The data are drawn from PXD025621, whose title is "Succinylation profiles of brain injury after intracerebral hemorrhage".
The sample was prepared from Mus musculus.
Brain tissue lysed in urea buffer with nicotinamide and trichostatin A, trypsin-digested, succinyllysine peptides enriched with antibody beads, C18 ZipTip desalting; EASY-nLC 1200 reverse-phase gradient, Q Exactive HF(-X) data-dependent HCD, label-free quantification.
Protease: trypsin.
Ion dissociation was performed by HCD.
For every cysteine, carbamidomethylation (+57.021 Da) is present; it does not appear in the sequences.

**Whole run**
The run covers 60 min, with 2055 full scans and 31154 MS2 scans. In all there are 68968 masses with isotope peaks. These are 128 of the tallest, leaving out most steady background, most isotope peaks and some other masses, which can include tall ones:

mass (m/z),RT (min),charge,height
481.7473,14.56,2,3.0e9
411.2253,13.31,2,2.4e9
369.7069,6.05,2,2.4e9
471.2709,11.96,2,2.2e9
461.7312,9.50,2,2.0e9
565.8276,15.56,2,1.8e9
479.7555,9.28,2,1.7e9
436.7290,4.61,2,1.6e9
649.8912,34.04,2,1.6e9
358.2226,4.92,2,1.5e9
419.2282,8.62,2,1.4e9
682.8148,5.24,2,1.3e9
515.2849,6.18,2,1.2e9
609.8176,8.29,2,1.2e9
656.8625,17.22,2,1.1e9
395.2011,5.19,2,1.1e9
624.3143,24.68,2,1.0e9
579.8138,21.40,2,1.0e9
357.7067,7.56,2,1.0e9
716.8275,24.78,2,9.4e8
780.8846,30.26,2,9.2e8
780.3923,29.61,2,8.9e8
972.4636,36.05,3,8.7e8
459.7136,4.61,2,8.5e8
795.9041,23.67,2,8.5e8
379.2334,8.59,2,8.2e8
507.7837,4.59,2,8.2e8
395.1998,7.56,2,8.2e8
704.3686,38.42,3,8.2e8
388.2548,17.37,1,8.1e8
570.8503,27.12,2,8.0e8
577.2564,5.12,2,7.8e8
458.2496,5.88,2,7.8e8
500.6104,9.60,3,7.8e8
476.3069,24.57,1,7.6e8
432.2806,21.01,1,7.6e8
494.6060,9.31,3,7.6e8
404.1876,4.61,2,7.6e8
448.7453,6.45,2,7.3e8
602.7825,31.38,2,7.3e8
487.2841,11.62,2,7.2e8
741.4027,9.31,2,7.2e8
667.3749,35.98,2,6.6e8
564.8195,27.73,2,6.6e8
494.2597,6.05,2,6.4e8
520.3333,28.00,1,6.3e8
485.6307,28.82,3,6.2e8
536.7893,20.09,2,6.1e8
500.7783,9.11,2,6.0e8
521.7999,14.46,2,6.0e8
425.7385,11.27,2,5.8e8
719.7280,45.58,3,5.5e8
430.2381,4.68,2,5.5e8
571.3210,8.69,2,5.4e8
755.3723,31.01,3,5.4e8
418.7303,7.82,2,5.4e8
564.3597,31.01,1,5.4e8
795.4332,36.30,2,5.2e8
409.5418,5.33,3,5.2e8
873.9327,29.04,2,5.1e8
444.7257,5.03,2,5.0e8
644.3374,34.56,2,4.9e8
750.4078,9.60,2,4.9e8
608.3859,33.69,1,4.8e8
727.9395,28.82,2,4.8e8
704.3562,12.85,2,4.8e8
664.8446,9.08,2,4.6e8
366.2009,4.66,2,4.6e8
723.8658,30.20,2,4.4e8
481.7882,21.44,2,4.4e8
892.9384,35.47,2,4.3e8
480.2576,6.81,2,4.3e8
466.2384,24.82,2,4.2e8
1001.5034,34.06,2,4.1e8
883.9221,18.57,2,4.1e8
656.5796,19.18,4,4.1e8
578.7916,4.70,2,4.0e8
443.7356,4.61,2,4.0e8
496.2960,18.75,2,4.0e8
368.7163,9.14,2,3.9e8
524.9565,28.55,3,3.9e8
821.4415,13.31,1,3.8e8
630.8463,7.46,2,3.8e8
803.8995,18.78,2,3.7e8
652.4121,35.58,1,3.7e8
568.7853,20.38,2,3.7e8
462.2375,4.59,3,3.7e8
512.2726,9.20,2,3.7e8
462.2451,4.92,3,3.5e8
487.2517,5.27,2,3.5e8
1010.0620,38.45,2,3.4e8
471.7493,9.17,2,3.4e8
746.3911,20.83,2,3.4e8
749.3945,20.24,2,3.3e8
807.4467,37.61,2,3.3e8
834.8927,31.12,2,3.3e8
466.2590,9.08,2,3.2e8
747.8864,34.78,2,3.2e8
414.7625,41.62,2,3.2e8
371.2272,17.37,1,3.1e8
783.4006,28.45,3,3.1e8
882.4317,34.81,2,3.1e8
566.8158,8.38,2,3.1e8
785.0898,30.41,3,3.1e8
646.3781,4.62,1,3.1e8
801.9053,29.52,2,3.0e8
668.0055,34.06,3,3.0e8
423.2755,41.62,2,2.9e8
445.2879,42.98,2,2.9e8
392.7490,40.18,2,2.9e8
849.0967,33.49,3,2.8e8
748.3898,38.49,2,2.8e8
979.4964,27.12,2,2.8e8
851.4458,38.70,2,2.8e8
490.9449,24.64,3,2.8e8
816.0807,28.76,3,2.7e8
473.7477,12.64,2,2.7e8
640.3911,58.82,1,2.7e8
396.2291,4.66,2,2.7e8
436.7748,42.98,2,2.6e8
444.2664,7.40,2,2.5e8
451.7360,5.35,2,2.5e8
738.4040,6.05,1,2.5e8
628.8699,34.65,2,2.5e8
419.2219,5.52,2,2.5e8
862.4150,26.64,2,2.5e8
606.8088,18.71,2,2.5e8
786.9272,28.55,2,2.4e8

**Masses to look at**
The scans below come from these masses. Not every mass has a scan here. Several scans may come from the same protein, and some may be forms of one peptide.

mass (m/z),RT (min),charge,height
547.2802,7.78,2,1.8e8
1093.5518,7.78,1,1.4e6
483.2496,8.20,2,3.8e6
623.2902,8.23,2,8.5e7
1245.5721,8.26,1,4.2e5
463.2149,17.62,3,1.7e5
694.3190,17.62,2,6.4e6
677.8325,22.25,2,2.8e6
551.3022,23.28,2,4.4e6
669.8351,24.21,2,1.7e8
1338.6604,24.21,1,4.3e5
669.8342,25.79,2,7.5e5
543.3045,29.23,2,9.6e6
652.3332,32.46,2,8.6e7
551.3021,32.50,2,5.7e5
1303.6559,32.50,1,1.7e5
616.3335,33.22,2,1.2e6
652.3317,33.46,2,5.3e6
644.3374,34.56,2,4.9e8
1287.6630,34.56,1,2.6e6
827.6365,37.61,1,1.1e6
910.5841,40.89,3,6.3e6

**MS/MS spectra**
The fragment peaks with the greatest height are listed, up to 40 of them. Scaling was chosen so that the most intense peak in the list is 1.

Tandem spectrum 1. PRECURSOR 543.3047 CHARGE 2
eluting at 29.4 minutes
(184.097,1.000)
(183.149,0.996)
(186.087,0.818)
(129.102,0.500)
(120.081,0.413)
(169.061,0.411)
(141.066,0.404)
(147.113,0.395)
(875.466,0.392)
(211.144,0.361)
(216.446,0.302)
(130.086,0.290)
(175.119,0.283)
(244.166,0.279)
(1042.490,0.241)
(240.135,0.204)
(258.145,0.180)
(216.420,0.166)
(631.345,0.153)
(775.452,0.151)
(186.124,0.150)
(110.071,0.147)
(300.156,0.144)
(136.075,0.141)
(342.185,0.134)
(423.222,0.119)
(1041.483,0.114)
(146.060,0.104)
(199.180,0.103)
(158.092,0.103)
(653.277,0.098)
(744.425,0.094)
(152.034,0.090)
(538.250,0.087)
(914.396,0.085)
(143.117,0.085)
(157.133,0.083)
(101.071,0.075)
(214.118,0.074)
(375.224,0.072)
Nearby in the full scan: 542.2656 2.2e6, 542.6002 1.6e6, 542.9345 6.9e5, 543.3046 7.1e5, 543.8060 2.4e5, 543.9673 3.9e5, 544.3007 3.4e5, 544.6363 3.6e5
Likeliest peptide: PIMLLK[Succinyl]DR (confidence 90%)
Source protein: Pyruvate dehydrogenase E1 component subunit alpha, somatic form, mitochondrial (Pdha1, P35486)
Fragment matches: 158.092 (y1-17); 175.119 (y1); 183.149 (a2); 211.144 (b2); 342.185 (b3); 631.345 (y4); 744.425 (y5); 875.466 (y6)

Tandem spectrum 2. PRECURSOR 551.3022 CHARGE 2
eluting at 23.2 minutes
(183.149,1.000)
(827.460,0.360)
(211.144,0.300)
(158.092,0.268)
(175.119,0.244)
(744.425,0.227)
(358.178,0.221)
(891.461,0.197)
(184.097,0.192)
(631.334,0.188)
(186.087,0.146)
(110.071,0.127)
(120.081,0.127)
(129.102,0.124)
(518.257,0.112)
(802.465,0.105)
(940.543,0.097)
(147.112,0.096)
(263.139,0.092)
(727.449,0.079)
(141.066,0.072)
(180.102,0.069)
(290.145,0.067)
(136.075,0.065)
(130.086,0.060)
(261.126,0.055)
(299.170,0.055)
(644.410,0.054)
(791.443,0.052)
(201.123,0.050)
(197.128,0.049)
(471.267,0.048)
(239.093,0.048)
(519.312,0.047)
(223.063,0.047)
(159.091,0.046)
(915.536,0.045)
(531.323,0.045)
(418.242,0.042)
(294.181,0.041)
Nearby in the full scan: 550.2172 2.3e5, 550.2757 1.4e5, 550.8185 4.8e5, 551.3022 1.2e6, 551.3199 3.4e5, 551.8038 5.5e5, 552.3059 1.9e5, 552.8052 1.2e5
Against scan 1, the neutral mass is about 15.99 Da heavier. Recurring here: scan 1's b2, y1, y4 and y5. Shifted by that mass: scan 1's b3 to 358.178, y6 to 891.461.
Likeliest peptide: PIM[Oxidation]LLK[Succinyl]DR (confidence 90%)
Source protein: Pyruvate dehydrogenase E1 component subunit alpha, somatic form, mitochondrial (Pdha1, P35486)
Fragment matches: 158.092 (y1-17); 175.119 (y1); 183.149 (a2); 211.144 (b2); 261.126 (int. IM[Oxidation]); 290.145 (y2); 294.181 (b3-64); 358.178 (b3); 471.267 (b4); 518.257 (y3); 631.334 (y4); 744.425 (y5); 827.460 (y6-64); 891.461 (y6); 940.543 (y7-64)

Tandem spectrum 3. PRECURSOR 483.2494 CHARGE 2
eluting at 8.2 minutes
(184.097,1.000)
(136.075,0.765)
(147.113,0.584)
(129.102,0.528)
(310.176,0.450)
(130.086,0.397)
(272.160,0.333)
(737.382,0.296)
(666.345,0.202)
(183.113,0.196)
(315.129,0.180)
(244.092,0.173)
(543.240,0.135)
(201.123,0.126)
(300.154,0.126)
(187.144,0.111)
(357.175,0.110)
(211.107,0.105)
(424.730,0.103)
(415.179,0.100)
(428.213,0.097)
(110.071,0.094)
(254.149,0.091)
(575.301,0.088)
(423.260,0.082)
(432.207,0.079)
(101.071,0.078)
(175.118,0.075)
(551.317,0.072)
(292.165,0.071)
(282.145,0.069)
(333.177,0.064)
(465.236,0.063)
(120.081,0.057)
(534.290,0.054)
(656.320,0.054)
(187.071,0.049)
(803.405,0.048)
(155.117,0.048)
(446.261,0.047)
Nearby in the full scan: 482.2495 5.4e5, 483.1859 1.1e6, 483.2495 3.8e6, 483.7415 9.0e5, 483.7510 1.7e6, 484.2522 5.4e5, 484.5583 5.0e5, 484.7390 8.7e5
Likeliest peptide: K[Succinyl]ADQLYK (confidence 90%)
Source protein: Pyruvate dehydrogenase E1 component subunit alpha, somatic form, mitochondrial (Pdha1, P35486) (or a close relative)
Fragment matches: 101.071 (immonium Q); 129.102 (y1-18); 130.086 (y1-17); 136.075 (immonium Y); 147.113 (y1); 187.071 (int. AD); 201.123 (a1); 244.092 (int. DQ); 272.160 (a2); 282.145 (b2-18); 292.165 (y2-18); 300.154 (b2); 310.176 (y2); 315.129 (int. ADQ); 357.175 (int. DQL); 415.179 (b3); 423.260 (y3); 428.213 (int. ADQL); 534.290 (y4-17); 543.240 (b4); 551.317 (y4); 656.320 (b5); 666.345 (y5); 737.382 (y6)

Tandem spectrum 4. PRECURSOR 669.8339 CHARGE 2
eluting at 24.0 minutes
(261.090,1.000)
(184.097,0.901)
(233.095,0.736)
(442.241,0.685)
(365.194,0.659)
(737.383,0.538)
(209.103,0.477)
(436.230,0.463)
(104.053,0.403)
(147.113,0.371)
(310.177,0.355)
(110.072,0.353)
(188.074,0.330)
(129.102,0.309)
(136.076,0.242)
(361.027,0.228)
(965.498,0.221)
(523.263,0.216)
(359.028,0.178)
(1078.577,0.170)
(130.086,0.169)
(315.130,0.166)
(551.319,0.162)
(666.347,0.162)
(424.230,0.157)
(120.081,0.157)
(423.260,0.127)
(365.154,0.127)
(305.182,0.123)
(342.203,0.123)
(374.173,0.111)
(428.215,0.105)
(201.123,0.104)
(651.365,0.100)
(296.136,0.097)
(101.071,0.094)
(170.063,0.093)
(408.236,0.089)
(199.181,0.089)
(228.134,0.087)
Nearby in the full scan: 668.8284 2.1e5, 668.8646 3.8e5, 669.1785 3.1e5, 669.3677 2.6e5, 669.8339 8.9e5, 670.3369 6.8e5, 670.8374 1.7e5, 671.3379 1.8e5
Relative to scan 3, the neutral mass is about 373.17 Da heavier. Shared peaks include scan 3's y1, y2, y3, y4, y5 and y6.
Likeliest peptide: MELK[Succinyl]ADQLYK (confidence 99%)
Source protein: Pyruvate dehydrogenase E1 component subunit alpha, somatic form, mitochondrial (Pdha1, P35486) (or a close relative)
Fragment matches: 101.071 (immonium Q); 104.053 (immonium M); 129.102 (y1-18); 130.086 (y1-17); 136.076 (immonium Y); 147.113 (y1); 233.095 (a2); 261.090 (b2); 310.177 (y2); 315.130 (int. ADQ); 342.203 (int. LK[Succinyl]); 374.173 (b3); 423.260 (y3); 428.215 (int. ADQL); 551.319 (y4); 666.347 (y5); 737.383 (y6); 965.498 (y7); 1078.577 (y8)

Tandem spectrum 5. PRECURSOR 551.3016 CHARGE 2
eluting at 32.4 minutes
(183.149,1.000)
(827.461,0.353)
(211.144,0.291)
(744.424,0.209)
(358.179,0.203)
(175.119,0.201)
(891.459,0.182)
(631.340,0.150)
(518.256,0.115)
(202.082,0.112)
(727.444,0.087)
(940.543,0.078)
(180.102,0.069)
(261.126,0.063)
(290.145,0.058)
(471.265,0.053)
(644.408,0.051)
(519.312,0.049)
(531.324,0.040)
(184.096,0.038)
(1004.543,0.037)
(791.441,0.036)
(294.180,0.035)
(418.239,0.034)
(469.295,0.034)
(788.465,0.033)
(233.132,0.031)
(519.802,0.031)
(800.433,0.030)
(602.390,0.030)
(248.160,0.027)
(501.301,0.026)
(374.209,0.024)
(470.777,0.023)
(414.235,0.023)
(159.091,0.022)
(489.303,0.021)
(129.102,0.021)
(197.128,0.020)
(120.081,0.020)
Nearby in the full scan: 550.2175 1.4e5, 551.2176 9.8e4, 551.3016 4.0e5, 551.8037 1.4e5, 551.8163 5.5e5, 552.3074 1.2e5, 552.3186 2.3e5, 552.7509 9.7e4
Same precursor as scan 2, but 9 min later. The peaks in common include that scan's b3, b4, y1, y2, y3, y4, y5 and y6.
Likeliest peptide: PIM[Oxidation]LLK[Succinyl]DR (confidence 90%)
Source protein: Pyruvate dehydrogenase E1 component subunit alpha, somatic form, mitochondrial (Pdha1, P35486)
Fragment matches: 175.119 (y1); 183.149 (a2); 211.144 (b2); 233.132 (int. IM[Oxidation]-28); 261.126 (int. IM[Oxidation]); 290.145 (y2); 294.180 (b3-64); 358.179 (b3); 374.209 (int. IM[Oxidation]L); 471.265 (b4); 518.256 (y3); 631.340 (y4); 744.424 (y5); 827.461 (y6-64); 891.459 (y6); 940.543 (y7-64); 1004.543 (y7)

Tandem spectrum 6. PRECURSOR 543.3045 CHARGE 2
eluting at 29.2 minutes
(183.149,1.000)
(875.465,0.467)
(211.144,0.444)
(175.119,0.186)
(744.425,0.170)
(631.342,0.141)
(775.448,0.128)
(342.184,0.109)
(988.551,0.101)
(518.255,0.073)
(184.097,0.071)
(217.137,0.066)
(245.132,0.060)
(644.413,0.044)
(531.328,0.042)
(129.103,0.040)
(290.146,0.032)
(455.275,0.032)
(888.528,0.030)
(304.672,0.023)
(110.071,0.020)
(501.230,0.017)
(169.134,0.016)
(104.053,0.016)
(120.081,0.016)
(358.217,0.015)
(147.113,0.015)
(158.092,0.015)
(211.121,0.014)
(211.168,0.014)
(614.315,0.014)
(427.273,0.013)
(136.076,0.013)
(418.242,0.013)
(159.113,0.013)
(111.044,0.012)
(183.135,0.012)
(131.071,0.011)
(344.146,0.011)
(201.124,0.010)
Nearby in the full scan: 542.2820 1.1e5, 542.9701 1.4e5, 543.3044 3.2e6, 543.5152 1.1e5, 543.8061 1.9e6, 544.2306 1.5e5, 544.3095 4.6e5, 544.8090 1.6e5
Same precursor as scan 1 and at about the same time. Shared peaks include scan 1's b2, b3, y1, y4, y5 and y6.
Likeliest peptide: PIMLLK[Succinyl]DR (confidence 90%)
Source protein: Pyruvate dehydrogenase E1 component subunit alpha, somatic form, mitochondrial (Pdha1, P35486)
Fragment matches: 104.053 (immonium M); 158.092 (y1-17); 175.119 (y1); 183.149 (a2); 211.144 (b2); 217.137 (int. IM-28); 245.132 (int. IM); 290.146 (y2); 342.184 (b3); 344.146 (int. K[Succinyl]D); 358.217 (int. IML); 501.230 (y3-17); 518.255 (y3); 614.315 (y4-17); 631.342 (y4); 744.425 (y5); 875.465 (y6); 988.551 (y7)

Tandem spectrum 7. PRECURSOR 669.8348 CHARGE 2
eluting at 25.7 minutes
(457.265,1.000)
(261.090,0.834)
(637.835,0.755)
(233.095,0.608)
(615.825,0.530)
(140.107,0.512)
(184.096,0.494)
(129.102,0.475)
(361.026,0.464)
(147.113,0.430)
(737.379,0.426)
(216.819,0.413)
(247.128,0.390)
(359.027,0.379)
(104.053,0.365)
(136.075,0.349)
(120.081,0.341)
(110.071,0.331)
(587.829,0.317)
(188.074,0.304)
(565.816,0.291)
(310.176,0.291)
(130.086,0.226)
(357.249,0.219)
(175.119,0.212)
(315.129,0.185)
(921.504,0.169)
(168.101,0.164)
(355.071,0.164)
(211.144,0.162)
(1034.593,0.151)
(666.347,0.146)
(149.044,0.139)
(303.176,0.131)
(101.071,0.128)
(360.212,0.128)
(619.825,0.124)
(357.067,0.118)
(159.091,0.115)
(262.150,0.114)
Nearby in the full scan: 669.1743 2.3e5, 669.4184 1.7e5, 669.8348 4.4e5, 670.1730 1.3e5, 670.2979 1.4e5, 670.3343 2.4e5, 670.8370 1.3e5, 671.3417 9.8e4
Same precursor as scan 4, but 2 min later. Recurring here: that scan's b2, y1, y2, y5 and y6.
Likeliest peptide: MELK[Succinyl]ADQLYK (confidence 99%)
Source protein: Pyruvate dehydrogenase E1 component subunit alpha, somatic form, mitochondrial (Pdha1, P35486) (or a close relative)
Fragment matches: 101.071 (immonium Q); 104.053 (immonium M); 129.102 (y1-18); 130.086 (y1-17); 136.075 (immonium Y); 147.113 (y1); 233.095 (a2); 261.090 (b2); 310.176 (y2); 315.129 (int. ADQ); 666.347 (y5); 737.379 (y6)

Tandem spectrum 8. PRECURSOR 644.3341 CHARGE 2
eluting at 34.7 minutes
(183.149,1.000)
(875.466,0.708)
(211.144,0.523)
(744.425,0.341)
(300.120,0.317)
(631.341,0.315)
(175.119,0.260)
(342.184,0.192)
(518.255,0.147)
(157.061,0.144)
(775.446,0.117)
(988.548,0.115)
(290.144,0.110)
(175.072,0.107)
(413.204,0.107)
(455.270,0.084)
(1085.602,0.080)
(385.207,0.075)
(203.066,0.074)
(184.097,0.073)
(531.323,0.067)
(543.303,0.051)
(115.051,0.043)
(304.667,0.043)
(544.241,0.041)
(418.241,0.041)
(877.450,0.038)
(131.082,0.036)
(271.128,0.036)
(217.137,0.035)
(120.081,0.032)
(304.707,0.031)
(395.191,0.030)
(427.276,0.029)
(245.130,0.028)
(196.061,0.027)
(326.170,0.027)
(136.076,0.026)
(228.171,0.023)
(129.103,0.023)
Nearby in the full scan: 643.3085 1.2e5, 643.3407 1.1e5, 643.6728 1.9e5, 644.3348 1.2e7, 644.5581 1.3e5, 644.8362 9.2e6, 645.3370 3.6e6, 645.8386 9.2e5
Against scan 1, the neutral mass is about 202.06 Da heavier. Recurring here: that scan's y1, y4, y5 and y6. Moved by the same mass: scan 1's b2 to 413.204 (b4 here), b3 to 544.241 (b5 here).
Likeliest peptide: SDPIMLLK[Succinyl]DR (confidence 99%)
Source protein: Pyruvate dehydrogenase E1 component subunit alpha, somatic form, mitochondrial (Pdha1, P35486)
Fragment matches: 175.072 (a2); 175.119 (y1); 183.149 (int. PI-28); 203.066 (b2); 211.144 (int. PI); 217.137 (int. IM-28); 245.130 (int. IM); 290.144 (y2); 300.120 (b3); 326.170 (int. DPI); 342.184 (int. PIM); 385.207 (a4); 395.191 (b4-18); 413.204 (b4); 455.270 (int. PIML); 518.255 (y3); 543.303 (y8(2+)); 544.241 (b5); 631.341 (y4); 744.425 (y5); 875.466 (y6); 988.548 (y7); 1085.602 (y8)

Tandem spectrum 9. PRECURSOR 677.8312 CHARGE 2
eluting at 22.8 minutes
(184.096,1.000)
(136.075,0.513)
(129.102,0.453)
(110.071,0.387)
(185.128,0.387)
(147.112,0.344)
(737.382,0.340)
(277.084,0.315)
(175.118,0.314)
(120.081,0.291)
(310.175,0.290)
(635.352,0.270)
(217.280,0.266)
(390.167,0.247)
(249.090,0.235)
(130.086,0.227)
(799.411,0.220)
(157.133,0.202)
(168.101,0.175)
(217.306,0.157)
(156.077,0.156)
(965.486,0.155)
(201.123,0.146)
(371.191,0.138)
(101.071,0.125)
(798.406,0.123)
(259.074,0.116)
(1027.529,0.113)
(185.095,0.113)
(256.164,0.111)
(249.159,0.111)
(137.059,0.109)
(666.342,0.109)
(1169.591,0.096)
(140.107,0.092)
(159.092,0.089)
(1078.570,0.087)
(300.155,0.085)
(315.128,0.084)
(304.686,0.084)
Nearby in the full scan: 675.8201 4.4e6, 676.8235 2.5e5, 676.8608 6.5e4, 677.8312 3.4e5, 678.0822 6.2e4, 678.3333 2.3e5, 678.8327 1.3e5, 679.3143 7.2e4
Relative to scan 7, this peptide measures about 15.99 Da heavier. The peaks in common include that scan's y1, y2, y5 and y6. Moved by the same mass: scan 7's b2 to 277.084.
Likeliest peptide: M[Oxidation]ELK[Succinyl]ADQLYK (confidence 99%)
Source protein: Pyruvate dehydrogenase E1 component subunit alpha, somatic form, mitochondrial (Pdha1, P35486) (or a close relative)
Fragment matches: 101.071 (immonium Q); 129.102 (y1-18); 130.086 (y1-17); 136.075 (immonium Y); 147.112 (y1); 249.090 (a2); 259.074 (b2-18); 277.084 (b2); 310.175 (y2); 315.128 (int. ADQ); 390.167 (b3); 666.342 (y5); 737.382 (y6); 965.486 (y7); 1078.570 (y8)

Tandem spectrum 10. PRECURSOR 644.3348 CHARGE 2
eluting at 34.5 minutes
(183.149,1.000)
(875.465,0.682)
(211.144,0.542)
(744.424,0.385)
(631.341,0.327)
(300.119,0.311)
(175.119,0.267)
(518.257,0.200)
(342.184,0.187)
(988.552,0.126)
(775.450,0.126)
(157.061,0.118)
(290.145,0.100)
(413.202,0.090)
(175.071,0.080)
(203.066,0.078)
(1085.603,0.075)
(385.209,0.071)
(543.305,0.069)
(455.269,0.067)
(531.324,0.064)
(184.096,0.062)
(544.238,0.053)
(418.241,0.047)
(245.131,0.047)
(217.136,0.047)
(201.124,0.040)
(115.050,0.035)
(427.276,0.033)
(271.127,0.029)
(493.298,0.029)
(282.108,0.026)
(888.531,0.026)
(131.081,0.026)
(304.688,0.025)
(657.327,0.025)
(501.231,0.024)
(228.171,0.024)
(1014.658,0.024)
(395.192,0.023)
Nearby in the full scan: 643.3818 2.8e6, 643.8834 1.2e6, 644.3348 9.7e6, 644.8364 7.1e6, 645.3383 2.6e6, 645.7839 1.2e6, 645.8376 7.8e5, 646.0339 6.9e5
The same precursor as scan 8 and at about the same time. Recurring here: scan 8's y2, y3, y4, y5, y6, y7, y8 and y8(2+).
Likeliest peptide: SDPIMLLK[Succinyl]DR (confidence 99%)
Source protein: Pyruvate dehydrogenase E1 component subunit alpha, somatic form, mitochondrial (Pdha1, P35486)
Fragment matches: 175.071 (a2); 175.119 (y1); 183.149 (int. PI-28); 203.066 (b2); 211.144 (int. PI); 217.136 (int. IM-28); 245.131 (int. IM); 282.108 (b3-18); 290.145 (y2); 300.119 (b3); 342.184 (int. PIM); 385.209 (a4); 395.192 (b4-18); 413.202 (b4); 455.269 (int. PIML); 501.231 (y3-17); 518.257 (y3); 543.305 (y8(2+)); 544.238 (b5); 631.341 (y4); 657.327 (b6); 744.424 (y5); 875.465 (y6); 988.552 (y7); 1085.603 (y8)

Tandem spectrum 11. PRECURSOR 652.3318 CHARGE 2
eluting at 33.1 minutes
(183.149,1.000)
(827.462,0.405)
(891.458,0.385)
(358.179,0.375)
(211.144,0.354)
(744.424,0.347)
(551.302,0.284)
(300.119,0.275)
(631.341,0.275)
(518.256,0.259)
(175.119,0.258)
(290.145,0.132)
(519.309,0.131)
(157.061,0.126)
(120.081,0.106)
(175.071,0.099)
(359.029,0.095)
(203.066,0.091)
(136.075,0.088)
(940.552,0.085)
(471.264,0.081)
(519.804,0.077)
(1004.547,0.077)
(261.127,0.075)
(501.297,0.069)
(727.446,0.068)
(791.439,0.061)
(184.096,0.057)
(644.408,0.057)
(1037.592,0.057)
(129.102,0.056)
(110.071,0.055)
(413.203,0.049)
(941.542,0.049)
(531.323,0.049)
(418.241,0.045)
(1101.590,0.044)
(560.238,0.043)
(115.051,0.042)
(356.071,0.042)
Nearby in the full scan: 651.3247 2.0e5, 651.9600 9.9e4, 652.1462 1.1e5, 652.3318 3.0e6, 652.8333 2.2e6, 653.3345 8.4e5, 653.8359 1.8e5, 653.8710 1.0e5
Relative to scan 10, the neutral mass is about 15.99 Da heavier. The peaks in common include that scan's b2, b3, b4, y1, y2, y3, y4 and y5. Moved by the same mass, divided by the ion's charge: scan 10's b5 to 560.238, y6 to 891.458, y7 to 1004.547, y8 to 1101.590, y8(2+) to 551.302.
Likeliest peptide: SDPIM[Oxidation]LLK[Succinyl]DR (confidence 99%)
Source protein: Pyruvate dehydrogenase E1 component subunit alpha, somatic form, mitochondrial (Pdha1, P35486)
Fragment matches: 175.071 (a2); 175.119 (y1); 183.149 (int. PI-28); 203.066 (b2); 211.144 (int. PI); 261.127 (int. IM[Oxidation]); 290.145 (y2); 300.119 (b3); 358.179 (int. PIM[Oxidation]); 413.203 (b4); 471.264 (int. PIM[Oxidation]L); 518.256 (y3); 551.302 (y8(2+)); 560.238 (b5); 631.341 (y4); 744.424 (y5); 827.462 (y6-64); 891.458 (y6); 940.552 (y7-64); 1004.547 (y7); 1037.592 (y8-64); 1101.590 (y8)

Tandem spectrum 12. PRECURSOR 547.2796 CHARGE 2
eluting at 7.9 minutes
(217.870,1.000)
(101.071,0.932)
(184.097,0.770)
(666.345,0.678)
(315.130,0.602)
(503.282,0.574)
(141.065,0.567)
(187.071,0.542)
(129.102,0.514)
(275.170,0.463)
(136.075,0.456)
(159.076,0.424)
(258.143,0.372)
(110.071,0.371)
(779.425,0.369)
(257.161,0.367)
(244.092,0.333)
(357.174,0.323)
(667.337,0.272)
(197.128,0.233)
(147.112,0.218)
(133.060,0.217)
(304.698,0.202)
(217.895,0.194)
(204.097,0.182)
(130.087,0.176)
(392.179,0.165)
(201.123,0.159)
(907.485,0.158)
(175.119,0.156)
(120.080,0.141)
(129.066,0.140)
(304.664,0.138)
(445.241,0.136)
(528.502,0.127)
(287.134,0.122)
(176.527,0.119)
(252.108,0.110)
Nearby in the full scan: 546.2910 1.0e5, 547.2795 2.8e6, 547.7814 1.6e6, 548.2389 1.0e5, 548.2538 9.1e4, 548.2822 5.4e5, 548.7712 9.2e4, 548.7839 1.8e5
Likeliest peptide: ADQLYK[Succinyl]QK (confidence 99%)
Source protein: Pyruvate dehydrogenase E1 component subunit alpha, somatic form, mitochondrial (Pdha1, P35486) (or a close relative)
Fragment matches: 101.071 (immonium Q); 129.102 (y1-18); 130.087 (y1-17); 136.075 (immonium Y); 147.112 (y1); 159.076 (a2); 187.071 (b2); 257.161 (y2-18); 258.143 (y2-17); 275.170 (y2); 287.134 (a3); 315.130 (b3); 357.174 (int. DQL); 503.282 (y3); 666.345 (y4); 779.425 (y5); 907.485 (y6)

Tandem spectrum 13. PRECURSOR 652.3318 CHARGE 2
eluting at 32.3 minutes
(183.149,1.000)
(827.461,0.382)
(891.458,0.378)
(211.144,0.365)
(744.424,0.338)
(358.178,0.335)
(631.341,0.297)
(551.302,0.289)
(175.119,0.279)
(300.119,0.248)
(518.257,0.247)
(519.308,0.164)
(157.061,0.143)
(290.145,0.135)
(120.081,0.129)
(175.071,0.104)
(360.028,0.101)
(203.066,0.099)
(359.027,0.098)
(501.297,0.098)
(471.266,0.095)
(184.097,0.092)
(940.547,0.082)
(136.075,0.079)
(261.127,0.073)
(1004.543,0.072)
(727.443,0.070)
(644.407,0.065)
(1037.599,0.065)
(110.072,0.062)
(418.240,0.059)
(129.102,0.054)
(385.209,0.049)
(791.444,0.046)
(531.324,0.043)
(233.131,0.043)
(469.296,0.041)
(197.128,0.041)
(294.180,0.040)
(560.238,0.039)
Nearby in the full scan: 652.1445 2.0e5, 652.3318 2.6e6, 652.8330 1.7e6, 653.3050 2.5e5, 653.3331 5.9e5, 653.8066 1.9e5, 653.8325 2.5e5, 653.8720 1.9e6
The same precursor as scan 11. The peaks in common include scan 11's y1, y2, y3, y4, y5, y6, y7 and y8(2+).
Likeliest peptide: SDPIM[Oxidation]LLK[Succinyl]DR (confidence 99%)
Source protein: Pyruvate dehydrogenase E1 component subunit alpha, somatic form, mitochondrial (Pdha1, P35486)
Fragment matches: 175.071 (a2); 175.119 (y1); 203.066 (b2); 290.145 (y2); 300.119 (b3); 358.178 (int. PIM[Oxidation]); 471.266 (int. PIM[Oxidation]L); 518.257 (y3); 551.302 (y8(2+)); 560.238 (b5); 631.341 (y4); 744.424 (y5); 827.461 (y6-64); 891.458 (y6); 940.547 (y7-64); 1004.543 (y7); 1037.599 (y8-64)

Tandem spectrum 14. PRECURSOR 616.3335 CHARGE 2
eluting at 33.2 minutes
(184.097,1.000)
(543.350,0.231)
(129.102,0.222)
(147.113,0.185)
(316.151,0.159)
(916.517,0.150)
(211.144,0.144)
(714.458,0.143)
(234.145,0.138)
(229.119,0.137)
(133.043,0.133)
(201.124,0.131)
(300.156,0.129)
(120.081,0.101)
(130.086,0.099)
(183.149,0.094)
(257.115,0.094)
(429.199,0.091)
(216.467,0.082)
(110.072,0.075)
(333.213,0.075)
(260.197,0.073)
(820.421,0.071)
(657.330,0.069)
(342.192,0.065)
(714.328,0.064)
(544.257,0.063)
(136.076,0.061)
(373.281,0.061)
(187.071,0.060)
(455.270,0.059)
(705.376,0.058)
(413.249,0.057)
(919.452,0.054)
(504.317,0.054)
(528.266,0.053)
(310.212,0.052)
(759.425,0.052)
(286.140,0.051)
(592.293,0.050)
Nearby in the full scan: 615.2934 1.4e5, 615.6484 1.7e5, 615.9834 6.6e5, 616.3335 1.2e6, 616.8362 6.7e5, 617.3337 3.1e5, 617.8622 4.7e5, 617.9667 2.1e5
Likeliest peptide: SK[Succinyl]SDPIMLLK (confidence 99%)
Source protein: Pyruvate dehydrogenase E1 component subunit alpha, somatic form, mitochondrial (Pdha1, P35486)
Fragment matches: 129.102 (y1-18); 130.086 (y1-17); 147.113 (y1); 260.197 (y2); 316.151 (b2); 373.281 (y3); 504.317 (y4); 714.458 (y6); 916.517 (y8)

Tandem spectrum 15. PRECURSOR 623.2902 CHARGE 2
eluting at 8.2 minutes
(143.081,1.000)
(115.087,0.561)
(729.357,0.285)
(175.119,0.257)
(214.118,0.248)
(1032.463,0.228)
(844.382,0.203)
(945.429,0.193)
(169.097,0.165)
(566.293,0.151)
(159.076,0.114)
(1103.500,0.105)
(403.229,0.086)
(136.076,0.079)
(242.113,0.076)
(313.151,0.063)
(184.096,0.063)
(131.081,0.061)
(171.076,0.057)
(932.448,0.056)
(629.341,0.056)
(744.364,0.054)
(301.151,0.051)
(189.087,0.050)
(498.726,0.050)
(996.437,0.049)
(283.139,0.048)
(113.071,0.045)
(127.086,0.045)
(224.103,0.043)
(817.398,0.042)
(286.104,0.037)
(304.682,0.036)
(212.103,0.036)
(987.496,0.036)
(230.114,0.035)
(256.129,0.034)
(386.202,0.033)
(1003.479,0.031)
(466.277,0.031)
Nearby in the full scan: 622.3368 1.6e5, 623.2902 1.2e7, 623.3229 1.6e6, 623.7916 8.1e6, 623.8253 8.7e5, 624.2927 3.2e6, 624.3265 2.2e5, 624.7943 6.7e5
Likeliest peptide: AAASTDYYK[Succinyl]R (confidence 99%)
Source protein: Pyruvate dehydrogenase E1 component subunit alpha, somatic form, mitochondrial (Pdha1, P35486)
Fragment matches: 115.087 (a2); 131.081 (int. AS-28); 136.076 (immonium Y); 143.081 (b2); 159.076 (int. AS); 171.076 (int. ST-18); 175.119 (y1); 189.087 (int. ST); 212.103 (int. AAS-18); 214.118 (b3); 230.114 (int. AAS); 283.139 (b4-18); 301.151 (b4); 386.202 (y2-17); 403.229 (y2); 566.293 (y3); 729.357 (y4); 844.382 (y5); 945.429 (y6); 1032.463 (y7); 1103.500 (y8)

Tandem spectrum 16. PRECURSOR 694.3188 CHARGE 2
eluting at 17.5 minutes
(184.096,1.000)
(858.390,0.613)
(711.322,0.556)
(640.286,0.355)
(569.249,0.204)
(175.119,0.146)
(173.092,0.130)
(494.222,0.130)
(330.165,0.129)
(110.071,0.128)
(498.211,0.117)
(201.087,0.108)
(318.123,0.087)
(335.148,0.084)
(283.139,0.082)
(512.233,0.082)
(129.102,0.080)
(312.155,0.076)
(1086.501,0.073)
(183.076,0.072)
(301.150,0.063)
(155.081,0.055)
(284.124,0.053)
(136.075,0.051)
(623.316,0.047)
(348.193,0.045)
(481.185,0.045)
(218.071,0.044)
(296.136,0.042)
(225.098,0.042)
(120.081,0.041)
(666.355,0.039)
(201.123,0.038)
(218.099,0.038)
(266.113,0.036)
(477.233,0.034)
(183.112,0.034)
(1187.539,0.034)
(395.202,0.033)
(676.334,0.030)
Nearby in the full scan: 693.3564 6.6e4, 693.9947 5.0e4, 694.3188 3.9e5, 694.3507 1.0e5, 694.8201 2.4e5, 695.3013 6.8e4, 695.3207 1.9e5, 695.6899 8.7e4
Likeliest peptide: EATK[Succinyl]FAAAYCR (confidence 99%)
Source protein: Pyruvate dehydrogenase E1 component subunit alpha, somatic form, mitochondrial (Pdha1, P35486)
Fragment matches: 120.081 (immonium F); 136.075 (immonium Y); 173.092 (a2); 175.119 (y1); 183.076 (b2-18); 201.087 (b2); 284.124 (b3-18); 312.155 (int. TK[Succinyl]-18); 318.123 (y2-17); 330.165 (int. TK[Succinyl]); 335.148 (y2); 477.233 (int. TK[Succinyl]F); 481.185 (y3-17); 498.211 (y3); 512.233 (b4-18); 569.249 (y4); 640.286 (y5); 711.322 (y6); 858.390 (y7); 1086.501 (y8); 1187.539 (y9)

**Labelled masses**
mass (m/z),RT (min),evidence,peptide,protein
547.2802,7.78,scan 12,ADQLYK[Succinyl]QK,Pdha1 (or a close relative)
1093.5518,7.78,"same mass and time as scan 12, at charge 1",ADQLYK[Succinyl]QK,Pdha1 (or a close relative)
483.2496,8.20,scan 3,K[Succinyl]ADQLYK,Pdha1 (or a close relative)
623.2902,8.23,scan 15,AAASTDYYK[Succinyl]R,Pdha1
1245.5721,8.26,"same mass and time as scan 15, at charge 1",AAASTDYYK[Succinyl]R,Pdha1
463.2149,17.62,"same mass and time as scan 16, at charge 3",EATK[Succinyl]FAAAYCR,Pdha1
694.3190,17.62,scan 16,EATK[Succinyl]FAAAYCR,Pdha1
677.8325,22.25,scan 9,M[Oxidation]ELK[Succinyl]ADQLYK,Pdha1 (or a close relative)
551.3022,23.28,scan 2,PIM[Oxidation]LLK[Succinyl]DR,Pdha1
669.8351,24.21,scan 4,MELK[Succinyl]ADQLYK,Pdha1 (or a close relative)
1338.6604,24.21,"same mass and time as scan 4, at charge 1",MELK[Succinyl]ADQLYK,Pdha1 (or a close relative)
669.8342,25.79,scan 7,MELK[Succinyl]ADQLYK,Pdha1 (or a close relative)
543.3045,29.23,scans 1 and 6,PIMLLK[Succinyl]DR,Pdha1
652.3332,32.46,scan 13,SDPIM[Oxidation]LLK[Succinyl]DR,Pdha1
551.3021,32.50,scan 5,PIM[Oxidation]LLK[Succinyl]DR,Pdha1
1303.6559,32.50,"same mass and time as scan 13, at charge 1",SDPIM[Oxidation]LLK[Succinyl]DR,Pdha1
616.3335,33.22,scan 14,SK[Succinyl]SDPIMLLK,Pdha1
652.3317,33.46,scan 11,SDPIM[Oxidation]LLK[Succinyl]DR,Pdha1
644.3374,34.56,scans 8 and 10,SDPIMLLK[Succinyl]DR,Pdha1
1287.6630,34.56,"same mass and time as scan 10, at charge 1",SDPIMLLK[Succinyl]DR,Pdha1
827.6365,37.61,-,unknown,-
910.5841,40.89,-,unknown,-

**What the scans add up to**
- Scans 1, 2, 3, 4, 5, 6, 7, 8, 9, 10, 11, 12, 13, 14, 15 and 16: 8 peptides of Pyruvate dehydrogenase E1 component subunit alpha, somatic form, mitochondrial (Pdha1, P35486). These scans cover residues 74-85, 236-245, 264-274 and 312-323 of its 390 residues. 3 of the peptides could also come from a close relative.